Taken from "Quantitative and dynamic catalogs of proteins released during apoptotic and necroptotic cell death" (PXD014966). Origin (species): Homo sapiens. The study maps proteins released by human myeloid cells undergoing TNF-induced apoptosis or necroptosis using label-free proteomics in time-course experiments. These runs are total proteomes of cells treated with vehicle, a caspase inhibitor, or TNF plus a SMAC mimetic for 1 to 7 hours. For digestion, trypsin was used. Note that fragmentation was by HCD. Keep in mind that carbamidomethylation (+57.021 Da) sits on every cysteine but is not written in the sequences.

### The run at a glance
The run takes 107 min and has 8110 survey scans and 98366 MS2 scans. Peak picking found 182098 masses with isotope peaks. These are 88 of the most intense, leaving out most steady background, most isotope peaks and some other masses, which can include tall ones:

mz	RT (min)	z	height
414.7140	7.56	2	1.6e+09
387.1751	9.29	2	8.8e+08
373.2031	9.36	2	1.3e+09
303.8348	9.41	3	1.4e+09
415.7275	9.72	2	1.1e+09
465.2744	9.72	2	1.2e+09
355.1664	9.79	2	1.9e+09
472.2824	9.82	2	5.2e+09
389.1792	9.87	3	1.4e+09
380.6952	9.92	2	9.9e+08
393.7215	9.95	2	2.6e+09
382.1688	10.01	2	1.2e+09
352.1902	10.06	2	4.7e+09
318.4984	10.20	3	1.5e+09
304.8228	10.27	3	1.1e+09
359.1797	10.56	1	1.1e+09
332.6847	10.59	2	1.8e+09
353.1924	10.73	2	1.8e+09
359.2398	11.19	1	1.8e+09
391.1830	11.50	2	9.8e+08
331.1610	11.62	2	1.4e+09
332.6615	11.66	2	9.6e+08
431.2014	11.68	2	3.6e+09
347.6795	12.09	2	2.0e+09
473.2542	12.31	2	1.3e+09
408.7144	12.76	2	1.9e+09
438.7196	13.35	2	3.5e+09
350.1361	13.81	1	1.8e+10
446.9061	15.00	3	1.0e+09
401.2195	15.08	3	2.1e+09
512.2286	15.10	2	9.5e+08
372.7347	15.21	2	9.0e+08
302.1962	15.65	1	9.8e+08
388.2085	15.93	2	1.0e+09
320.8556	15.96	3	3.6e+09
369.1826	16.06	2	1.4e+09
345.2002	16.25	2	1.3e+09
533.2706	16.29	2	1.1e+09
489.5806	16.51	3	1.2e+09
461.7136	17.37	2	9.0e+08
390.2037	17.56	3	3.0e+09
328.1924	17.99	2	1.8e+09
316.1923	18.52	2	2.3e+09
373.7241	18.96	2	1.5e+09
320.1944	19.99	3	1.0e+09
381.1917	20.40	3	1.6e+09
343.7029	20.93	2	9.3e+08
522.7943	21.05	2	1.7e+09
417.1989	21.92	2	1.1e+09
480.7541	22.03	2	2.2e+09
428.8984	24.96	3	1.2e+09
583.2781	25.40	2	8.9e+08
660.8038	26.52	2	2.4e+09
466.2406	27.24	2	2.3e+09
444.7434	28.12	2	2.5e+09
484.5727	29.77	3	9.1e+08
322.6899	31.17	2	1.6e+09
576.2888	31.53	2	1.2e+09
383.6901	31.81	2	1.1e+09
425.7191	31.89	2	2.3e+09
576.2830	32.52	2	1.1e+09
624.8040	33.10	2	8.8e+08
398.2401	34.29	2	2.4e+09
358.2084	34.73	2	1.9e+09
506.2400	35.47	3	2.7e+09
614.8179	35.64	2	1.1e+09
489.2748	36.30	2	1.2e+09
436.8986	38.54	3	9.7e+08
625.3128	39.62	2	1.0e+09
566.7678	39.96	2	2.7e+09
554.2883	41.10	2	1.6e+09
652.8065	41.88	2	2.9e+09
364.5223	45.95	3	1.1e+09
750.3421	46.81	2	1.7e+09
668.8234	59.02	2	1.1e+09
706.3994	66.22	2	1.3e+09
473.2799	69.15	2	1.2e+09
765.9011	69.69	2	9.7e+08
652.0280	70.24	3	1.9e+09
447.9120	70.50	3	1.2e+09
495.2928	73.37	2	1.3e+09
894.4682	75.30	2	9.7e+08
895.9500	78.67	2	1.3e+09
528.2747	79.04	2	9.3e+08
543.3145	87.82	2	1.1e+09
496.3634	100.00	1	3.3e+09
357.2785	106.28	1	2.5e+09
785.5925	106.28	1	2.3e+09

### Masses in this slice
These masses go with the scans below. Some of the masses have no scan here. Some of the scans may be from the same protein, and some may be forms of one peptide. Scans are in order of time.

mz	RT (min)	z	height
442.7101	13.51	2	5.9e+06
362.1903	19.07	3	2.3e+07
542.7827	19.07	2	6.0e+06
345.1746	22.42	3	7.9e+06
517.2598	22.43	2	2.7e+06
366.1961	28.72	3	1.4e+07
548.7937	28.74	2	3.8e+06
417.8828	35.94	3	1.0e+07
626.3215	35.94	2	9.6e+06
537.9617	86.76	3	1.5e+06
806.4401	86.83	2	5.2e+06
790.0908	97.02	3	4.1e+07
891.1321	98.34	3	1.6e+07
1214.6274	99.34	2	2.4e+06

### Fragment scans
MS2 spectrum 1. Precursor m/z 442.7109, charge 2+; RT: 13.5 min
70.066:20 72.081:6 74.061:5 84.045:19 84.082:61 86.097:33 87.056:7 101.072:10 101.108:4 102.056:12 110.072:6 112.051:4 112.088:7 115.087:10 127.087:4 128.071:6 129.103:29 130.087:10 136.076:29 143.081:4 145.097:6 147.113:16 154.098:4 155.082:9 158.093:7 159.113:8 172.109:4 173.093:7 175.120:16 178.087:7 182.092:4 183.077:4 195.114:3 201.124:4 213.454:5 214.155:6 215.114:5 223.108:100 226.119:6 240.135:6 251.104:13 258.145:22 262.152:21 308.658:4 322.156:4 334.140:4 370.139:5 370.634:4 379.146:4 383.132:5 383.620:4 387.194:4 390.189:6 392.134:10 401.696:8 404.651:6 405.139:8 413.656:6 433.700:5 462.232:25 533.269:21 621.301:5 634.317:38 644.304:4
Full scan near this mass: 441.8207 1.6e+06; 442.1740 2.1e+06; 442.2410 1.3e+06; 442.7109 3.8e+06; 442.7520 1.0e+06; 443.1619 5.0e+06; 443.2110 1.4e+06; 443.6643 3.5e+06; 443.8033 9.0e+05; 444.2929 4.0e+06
Annotated peaks:
74.061	T immonium
84.045	E-18 immonium
102.056	E immonium
112.088	R-17 immonium
136.076	Y immonium
158.093	y1-17
175.120	y1
223.108	a2
251.104	b2
262.152	y2
308.658	y6-18(2+)
334.140	b3-18
390.189	y7-18(2+)
433.700	precursor-18(2+)
462.232	y4
533.269	y5
634.317	y6
Shortlist:
1) SYTAAESR | confident, 98%
Source protein: Rho GTPase-activating protein 4 (ARHGAP4, P98171)

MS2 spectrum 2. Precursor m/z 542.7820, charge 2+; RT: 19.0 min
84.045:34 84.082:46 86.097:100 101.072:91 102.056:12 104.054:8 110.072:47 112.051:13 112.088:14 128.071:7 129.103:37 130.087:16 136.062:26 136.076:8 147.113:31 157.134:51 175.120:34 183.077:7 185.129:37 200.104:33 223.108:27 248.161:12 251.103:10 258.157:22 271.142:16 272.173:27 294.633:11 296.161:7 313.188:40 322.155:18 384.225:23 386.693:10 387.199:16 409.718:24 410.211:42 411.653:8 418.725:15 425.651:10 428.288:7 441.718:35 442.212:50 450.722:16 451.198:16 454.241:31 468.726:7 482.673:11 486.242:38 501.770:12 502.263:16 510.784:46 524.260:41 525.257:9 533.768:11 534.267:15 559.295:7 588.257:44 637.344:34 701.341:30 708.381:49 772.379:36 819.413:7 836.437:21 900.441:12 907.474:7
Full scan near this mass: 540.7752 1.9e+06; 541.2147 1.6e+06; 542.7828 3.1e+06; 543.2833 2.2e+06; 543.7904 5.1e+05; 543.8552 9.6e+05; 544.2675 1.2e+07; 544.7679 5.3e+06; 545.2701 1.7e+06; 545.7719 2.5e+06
Annotated peaks:
84.045	E-18 immonium
86.097	L/I immonium
101.072	Q immonium
102.056	E immonium
104.054	M immonium
110.072	H immonium
112.088	R-17 immonium
157.134	a2
175.120	y1
185.129	b2
200.104	internal-AQ
258.157	y2-64
271.142	internal-AQA
294.633	y4(2+)
296.161	b3-17
313.188	b3
322.155	y2
384.225	b4
386.693	y6(2+)
387.199	y3-64
418.725	y7-64(2+)
441.718	y7-18(2+)
442.212	y7-17(2+)
450.722	y7(2+)
451.198	y3
454.241	y8-64(2+)
486.242	y8(2+)
510.784	precursor-64(2+)
524.260	y4-64
534.267	precursor-17(2+)
588.257	y4
637.344	y5-64
701.341	y5
708.381	y6-64
772.379	y6
836.437	y7-64
900.441	y7
907.474	y8-64
Shortlist:
1) LAQALHEM[Oxidation]R | confident, 99%
Source protein: Lamin-B1 (LMNB1, P20700)

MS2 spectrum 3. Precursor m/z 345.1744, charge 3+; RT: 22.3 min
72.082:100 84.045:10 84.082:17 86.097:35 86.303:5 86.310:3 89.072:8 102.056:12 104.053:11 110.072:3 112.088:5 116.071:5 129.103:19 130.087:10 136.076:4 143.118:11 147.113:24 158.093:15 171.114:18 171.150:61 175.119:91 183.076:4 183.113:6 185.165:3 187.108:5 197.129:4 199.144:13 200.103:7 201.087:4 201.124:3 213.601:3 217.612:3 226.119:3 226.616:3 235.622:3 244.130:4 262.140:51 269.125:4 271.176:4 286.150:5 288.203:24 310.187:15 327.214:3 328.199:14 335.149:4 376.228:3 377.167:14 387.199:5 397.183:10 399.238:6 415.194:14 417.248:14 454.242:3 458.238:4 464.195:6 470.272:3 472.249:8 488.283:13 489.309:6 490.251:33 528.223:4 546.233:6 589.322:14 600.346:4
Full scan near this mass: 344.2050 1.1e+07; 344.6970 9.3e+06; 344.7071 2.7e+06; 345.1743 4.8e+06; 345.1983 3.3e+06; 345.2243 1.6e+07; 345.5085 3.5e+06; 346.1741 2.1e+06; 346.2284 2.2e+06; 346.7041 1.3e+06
Annotated peaks:
84.045	E-18 immonium
86.097	L/I immonium
102.056	a1
104.053	M immonium
112.088	R-17 immonium
158.093	y1-17
175.119	y1
269.125	b2-17
271.176	y2-17
286.150	b2
288.203	y2
387.199	a3
397.183	b3-18
399.238	y3-18
415.194	b3
417.248	y3
470.272	y4-18
488.283	y4
528.223	b4-18
546.233	b4
Shortlist:
1) EREMAEIR | confident, 99%
Source protein: Lamin-B1 (LMNB1, P20700)

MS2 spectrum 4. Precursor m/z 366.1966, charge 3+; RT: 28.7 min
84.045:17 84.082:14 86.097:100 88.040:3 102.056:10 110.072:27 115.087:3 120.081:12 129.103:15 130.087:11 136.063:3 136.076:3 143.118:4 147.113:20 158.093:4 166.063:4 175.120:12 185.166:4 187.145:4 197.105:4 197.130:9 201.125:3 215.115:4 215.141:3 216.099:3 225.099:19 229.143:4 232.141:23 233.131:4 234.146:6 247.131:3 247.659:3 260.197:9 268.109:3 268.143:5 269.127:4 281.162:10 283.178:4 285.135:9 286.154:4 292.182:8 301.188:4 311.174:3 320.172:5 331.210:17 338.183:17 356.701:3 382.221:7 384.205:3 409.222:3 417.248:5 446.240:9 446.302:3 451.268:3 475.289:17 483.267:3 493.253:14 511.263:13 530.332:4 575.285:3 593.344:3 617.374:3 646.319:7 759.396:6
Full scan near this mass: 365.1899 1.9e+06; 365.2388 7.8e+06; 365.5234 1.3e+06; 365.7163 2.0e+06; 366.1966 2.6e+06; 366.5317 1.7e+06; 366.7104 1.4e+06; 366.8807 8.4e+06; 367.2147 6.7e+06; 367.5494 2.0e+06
Annotated peaks:
84.045	E-18 immonium
86.097	L/I immonium
88.040	D immonium
102.056	E immonium
110.072	H immonium
158.093	y1-17
175.120	y1
197.105	internal-SH-28
201.125	b2
215.115	y2-17
225.099	internal-SH
232.141	y2
320.172	b3-18
331.210	y3
338.183	b3
409.222	internal-SHIA
446.240	y4
451.268	b4
575.285	y5
646.319	y6
759.396	y7
Shortlist:
1) LSHIAEDVGR | confident, 99%
Source protein: Rho GTPase-activating protein 4 (ARHGAP4, P98171)

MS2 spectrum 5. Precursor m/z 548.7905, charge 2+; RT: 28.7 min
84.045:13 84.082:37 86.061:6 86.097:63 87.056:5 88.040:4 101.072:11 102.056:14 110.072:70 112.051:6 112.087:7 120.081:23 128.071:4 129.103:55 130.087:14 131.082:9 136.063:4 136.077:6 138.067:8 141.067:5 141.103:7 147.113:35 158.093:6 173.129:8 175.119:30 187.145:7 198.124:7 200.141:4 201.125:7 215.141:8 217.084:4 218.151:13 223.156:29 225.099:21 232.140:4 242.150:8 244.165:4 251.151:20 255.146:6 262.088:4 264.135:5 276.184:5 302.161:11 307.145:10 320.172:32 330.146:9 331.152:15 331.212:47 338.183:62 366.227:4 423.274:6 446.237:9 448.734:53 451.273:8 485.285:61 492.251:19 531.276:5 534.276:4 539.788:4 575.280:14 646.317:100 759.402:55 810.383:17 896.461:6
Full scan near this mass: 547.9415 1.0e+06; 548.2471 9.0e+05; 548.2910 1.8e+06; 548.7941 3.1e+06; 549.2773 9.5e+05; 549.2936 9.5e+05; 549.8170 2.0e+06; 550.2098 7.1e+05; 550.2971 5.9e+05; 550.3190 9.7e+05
Same neutral mass as scan 4, in a different charge state and at about the same time. Recurring here: that scan's b3, y1, y2, y3, y4, y5, y6 and y7.
Annotated peaks:
84.045	E-18 immonium
86.097	L/I immonium
88.040	D immonium
102.056	E immonium
110.072	H immonium
112.087	R-17 immonium
158.093	y1-17
173.129	a2
175.119	y1
201.125	b2
223.156	internal-HI-28
225.099	internal-SH
232.140	y2
251.151	internal-HI
320.172	b3-18
331.212	y3
338.183	b3
446.237	y4
448.734	y8(2+)
492.251	y9(2+)
539.788	precursor-18(2+)
575.280	y5
646.317	y6
759.402	y7
896.461	y8
Shortlist:
1) LSHIAEDVGR | confident, 99%
Source protein: Rho GTPase-activating protein 4 (ARHGAP4, P98171)

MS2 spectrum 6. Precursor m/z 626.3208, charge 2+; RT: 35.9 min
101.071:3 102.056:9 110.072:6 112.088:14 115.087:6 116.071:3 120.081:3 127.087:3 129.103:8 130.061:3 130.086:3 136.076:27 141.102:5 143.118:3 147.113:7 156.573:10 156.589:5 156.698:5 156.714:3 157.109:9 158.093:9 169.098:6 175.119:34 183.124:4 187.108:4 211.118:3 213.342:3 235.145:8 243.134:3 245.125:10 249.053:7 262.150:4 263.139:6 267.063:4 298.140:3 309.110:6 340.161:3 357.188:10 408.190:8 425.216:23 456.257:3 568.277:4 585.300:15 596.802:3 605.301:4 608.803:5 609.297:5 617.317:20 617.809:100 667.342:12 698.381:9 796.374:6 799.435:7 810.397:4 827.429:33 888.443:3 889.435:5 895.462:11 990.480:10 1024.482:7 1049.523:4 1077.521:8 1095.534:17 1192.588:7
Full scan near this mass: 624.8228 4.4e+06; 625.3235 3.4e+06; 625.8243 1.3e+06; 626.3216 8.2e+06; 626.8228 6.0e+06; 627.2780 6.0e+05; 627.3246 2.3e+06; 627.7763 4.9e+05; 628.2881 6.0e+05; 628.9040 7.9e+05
Annotated peaks:
102.056	E immonium
112.088	R-17 immonium
136.076	Y immonium
157.109	y1-18
158.093	y1-17
175.119	y1
211.118	b2-17
243.134	internal-EL
245.125	y2-17
262.150	y2
340.161	b3-17
357.188	b3
408.190	y3-17
425.216	y3
456.257	b4
568.277	b5-17
585.300	b5
617.317	precursor-18(2+)
617.809	precursor-17(2+)
667.342	y5
698.381	b6
796.374	y6
799.435	a7
810.397	b7-17
827.429	b7
895.462	y7
990.480	b8
1024.482	y8
1049.523	a9
1077.521	b9
1095.534	y9
Shortlist:
1) RAEVELEYSR | confident, 99%
Source protein: Rho GTPase-activating protein 4 (ARHGAP4, P98171)

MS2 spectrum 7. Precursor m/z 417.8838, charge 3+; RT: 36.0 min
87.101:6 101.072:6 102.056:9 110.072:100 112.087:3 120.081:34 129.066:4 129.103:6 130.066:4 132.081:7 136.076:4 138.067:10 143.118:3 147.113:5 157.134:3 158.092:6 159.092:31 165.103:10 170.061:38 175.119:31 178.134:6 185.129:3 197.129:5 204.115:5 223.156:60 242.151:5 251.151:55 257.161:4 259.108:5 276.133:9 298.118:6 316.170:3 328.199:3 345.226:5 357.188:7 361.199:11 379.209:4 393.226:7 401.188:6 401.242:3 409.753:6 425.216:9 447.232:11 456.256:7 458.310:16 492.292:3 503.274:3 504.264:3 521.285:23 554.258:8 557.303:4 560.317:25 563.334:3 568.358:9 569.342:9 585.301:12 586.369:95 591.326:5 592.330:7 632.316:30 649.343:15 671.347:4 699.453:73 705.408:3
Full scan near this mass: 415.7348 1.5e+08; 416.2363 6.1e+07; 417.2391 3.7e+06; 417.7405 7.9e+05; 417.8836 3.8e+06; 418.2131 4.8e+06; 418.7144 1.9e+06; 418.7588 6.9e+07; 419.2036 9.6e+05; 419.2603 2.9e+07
The same neutral mass as scan 6, at another charge and at about the same time. Shared peaks include that scan's b3, b4, b5, y1 and y3.
Annotated peaks:
102.056	E immonium
112.087	R-17 immonium
136.076	Y immonium
158.092	y1-17
175.119	y1
357.188	b3
425.216	y3
456.256	b4
554.258	y4
557.303	a5
585.301	b5
Shortlist:
1) RAEVELEYSR | probable, 90%
Source protein: Rho GTPase-activating protein 4 (ARHGAP4, P98171)
Probable co-eluting peptide: HLQLAVR [z=2] - b2 251.151, y3 345.226, b3 379.209, y4 458.310, b4 492.292, b5 563.334, y5 586.369, y6 699.453

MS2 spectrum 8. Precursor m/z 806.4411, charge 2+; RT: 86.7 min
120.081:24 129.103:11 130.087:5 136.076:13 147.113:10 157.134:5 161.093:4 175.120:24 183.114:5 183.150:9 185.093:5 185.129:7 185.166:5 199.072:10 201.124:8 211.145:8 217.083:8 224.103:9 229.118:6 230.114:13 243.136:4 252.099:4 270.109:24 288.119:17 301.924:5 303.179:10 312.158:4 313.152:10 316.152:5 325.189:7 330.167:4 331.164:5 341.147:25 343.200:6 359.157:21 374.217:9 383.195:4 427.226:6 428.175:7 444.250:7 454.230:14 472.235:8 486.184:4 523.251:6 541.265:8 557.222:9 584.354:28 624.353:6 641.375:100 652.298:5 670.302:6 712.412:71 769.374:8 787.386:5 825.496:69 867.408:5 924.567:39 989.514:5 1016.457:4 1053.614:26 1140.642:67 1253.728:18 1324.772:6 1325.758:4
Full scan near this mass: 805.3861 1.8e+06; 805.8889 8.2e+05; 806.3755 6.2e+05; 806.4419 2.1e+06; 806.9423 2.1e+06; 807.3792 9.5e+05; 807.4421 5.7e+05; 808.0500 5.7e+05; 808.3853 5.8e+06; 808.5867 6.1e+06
Annotated peaks:
157.134	internal-AL-28
175.120	y1
183.114	internal-LS-18
183.150	internal-PL-28
185.129	internal-AL
199.072	b2-18
201.124	internal-LS
211.145	internal-PL
217.083	b2
229.118	internal-EV
230.114	internal-SAA
270.109	b3-18
288.119	b3
303.179	y2
312.158	internal-LSE-18
316.152	internal-SEV
330.167	internal-LSE
331.164	a4
341.147	b4-18
343.200	internal-SAAL
359.157	b4
374.217	y3
454.230	b5-18
541.265	b6-18
584.354	y5
624.353	y6-17
641.375	y6
670.302	b7-18
712.412	y7
769.374	b8-18
787.386	b8
825.496	y8
924.567	y9
1053.614	y10
1140.642	y11
1253.728	y12
1324.772	y13
Shortlist:
1) ESAALSEVLAGPLAQR | confident, 99%
Source protein: Rho GTPase-activating protein 4 (ARHGAP4, P98171)

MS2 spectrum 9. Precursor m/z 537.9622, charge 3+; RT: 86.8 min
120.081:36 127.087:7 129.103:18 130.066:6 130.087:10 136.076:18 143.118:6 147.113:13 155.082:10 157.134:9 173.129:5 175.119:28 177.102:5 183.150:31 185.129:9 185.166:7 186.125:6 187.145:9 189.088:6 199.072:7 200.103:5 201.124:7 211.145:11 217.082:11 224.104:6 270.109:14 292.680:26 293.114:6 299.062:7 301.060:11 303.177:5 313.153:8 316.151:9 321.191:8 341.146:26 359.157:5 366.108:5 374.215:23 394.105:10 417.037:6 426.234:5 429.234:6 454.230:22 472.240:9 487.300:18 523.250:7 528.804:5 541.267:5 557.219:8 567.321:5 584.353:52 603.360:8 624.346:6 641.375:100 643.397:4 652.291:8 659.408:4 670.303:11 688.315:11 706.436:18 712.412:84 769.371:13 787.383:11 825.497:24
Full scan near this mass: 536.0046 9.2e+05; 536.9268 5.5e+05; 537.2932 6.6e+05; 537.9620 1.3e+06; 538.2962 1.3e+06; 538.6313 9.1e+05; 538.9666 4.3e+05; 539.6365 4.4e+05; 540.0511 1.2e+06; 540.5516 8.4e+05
The same neutral mass as scan 8, at another charge and at about the same time. The peaks in common include that scan's b8, y1, y2, y3, y5, y6, y7 and y8.
Annotated peaks:
127.087	internal-GP-28
155.082	internal-GP
157.134	internal-AL-28
173.129	internal-LS-28
175.119	y1
183.150	internal-PL-28
185.129	internal-AL
189.088	a2
199.072	b2-18
200.103	internal-AQ
201.124	internal-LS
211.145	internal-PL
217.082	b2
270.109	b3-18
292.680	y5(2+)
303.177	y2
316.151	internal-SEV
321.191	y6(2+)
341.146	b4-18
359.157	b4
374.215	y3
429.234	internal-LSEV
454.230	b5-18
472.240	b5
487.300	y4
541.267	b6-18
567.321	y5-17
584.353	y5
624.346	y6-17
641.375	y6
670.303	b7-18
688.315	b7
712.412	y7
769.371	b8-18
787.383	b8
825.497	y8
Shortlist:
1) ESAALSEVLAGPLAQR | confident, 99%
Source protein: Rho GTPase-activating protein 4 (ARHGAP4, P98171)

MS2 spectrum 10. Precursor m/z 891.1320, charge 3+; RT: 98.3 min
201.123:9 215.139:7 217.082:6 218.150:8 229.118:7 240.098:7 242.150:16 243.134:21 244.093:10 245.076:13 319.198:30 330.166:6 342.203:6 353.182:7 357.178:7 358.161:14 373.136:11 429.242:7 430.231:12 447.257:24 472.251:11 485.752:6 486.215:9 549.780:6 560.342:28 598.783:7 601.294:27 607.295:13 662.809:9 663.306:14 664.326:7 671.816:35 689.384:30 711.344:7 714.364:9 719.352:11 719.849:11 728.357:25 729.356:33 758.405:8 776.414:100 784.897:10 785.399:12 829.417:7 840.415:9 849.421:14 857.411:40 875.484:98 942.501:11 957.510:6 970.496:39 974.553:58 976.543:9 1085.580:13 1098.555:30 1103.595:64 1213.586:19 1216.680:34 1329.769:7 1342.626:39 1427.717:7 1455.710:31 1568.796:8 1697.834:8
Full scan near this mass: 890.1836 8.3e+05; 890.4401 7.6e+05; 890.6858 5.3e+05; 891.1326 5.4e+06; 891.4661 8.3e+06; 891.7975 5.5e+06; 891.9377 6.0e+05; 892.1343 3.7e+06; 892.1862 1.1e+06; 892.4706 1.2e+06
Annotated peaks:
201.123	y2-17
215.139	internal-LE-28
217.082	internal-SE
218.150	y2
229.118	internal-DL
242.150	internal-QL
243.134	internal-LE
244.093	internal-QD
245.076	internal-DE
319.198	y3
330.166	internal-SEL
342.203	internal-LEV
357.178	internal-LQD
358.161	internal-DLE
373.136	internal-QDE
429.242	y4-18
430.231	y4-17
447.257	y4
472.251	b4
485.752	b8(2+)
549.780	b9(2+)
560.342	y5
598.783	b10-17(2+)
601.294	b5
607.295	b10(2+)
662.809	b11-18(2+)
663.306	b11-17(2+)
671.816	b11(2+)
689.384	y6
711.344	b6-18
719.352	b12-18(2+)
719.849	b12-17(2+)
728.357	b12(2+)
729.356	b6
758.405	y7-18
776.414	y7
784.897	b13(2+)
785.399	b13(2+) 13C
829.417	a7
840.415	b14-18(2+)
849.421	b14(2+)
857.411	b7
875.484	y8
942.501	a8
970.496	b8
974.553	y9
1085.580	y10-18
1098.555	b9
1103.595	y10
1213.586	b10
1216.680	y11
1329.769	y12
1342.626	b11
1427.717	a12
1455.710	b12
1568.796	b13
1697.834	b14
Shortlist:
1) SRDLEQQLQDELLEVVSELQTAK | confident, 99%
Source protein: Rho GTPase-activating protein 4 (ARHGAP4, P98171)

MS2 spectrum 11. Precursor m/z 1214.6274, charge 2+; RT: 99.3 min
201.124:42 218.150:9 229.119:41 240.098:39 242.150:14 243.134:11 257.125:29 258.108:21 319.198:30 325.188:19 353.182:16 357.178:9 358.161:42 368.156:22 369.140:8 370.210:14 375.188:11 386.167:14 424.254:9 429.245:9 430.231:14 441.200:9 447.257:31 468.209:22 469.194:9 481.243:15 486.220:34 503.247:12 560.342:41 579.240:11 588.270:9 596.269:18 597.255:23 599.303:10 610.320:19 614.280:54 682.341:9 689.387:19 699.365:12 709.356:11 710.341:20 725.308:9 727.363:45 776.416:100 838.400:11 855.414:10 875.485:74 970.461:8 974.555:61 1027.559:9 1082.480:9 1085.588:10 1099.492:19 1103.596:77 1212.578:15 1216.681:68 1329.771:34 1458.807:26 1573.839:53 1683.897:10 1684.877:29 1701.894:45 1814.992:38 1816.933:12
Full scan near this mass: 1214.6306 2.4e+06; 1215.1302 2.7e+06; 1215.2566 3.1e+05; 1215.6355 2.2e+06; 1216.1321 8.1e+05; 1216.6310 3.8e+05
Compared with scan 10, the neutral mass is about 243.13 Da lighter. The peaks in common include scan 10's y5, y6, y7, y8, y9, y10, y11 and y12. Shifted by that mass: scan 10's b4 to 229.119 (b2 here), b5 to 358.161 (b3 here), b6 to 486.220 (b4 here), b7 to 614.280 (b5 here), b8 to 727.363 (b6 here).
Annotated peaks:
201.124	a2
218.150	y2
229.119	b2
240.098	internal-EQ-18
242.150	internal-QL
243.134	internal-LE
257.125	internal-QQ
258.108	internal-EQ
319.198	y3
357.178	internal-LQD
358.161	b3
368.156	internal-EQQ-18
370.210	internal-QQL
386.167	internal-EQQ
429.245	y4-18
430.231	y4-17
447.257	y4
468.209	b4-18
469.194	b4-17
486.220	b4
560.342	y5
596.269	b5-18
597.255	b5-17
614.280	b5
689.387	y6
699.365	a6
709.356	b6-18
710.341	b6-17
727.363	b6
776.416	y7
838.400	b7-17
855.414	b7
875.485	y8
974.555	y9
1085.588	y10-18
1099.492	b9
1103.596	y10
1212.578	b10
1216.681	y11
1329.771	y12
1458.807	y13
1573.839	y14
1683.897	y15-18
1684.877	y15-17
1701.894	y15
1814.992	y16
Shortlist:
1) DLEQQLQDELLEVVSELQTAK | confident, 99%
Source protein: Rho GTPase-activating protein 4 (ARHGAP4, P98171)

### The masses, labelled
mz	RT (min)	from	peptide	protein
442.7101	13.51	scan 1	SYTAAESR	ARHGAP4
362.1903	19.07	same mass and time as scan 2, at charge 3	LAQALHEM[Oxidation]R	LMNB1
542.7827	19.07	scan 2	LAQALHEM[Oxidation]R	LMNB1
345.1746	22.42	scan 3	EREMAEIR	LMNB1
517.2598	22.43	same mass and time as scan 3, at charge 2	EREMAEIR	LMNB1
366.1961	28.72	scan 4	LSHIAEDVGR	ARHGAP4
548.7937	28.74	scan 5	LSHIAEDVGR	ARHGAP4
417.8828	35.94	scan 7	RAEVELEYSR	ARHGAP4
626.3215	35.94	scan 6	RAEVELEYSR	ARHGAP4
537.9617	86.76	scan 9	ESAALSEVLAGPLAQR	ARHGAP4
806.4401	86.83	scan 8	ESAALSEVLAGPLAQR	ARHGAP4
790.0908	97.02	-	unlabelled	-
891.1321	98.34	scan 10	SRDLEQQLQDELLEVVSELQTAK	ARHGAP4
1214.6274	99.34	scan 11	DLEQQLQDELLEVVSELQTAK	ARHGAP4

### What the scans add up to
- Scans 1, 4, 5, 6, 7, 8, 9, 10 and 11: 6 peptides of Rho GTPase-activating protein 4 (ARHGAP4, P98171). These scans cover residues 56-65, 116-141, 146-168 and 286-293 of its 946 residues.
- Scans 2 and 3: 2 peptides of Lamin-B1 (LMNB1, P20700). These scans cover residues 242-250 and 343-350 of its 586 residues.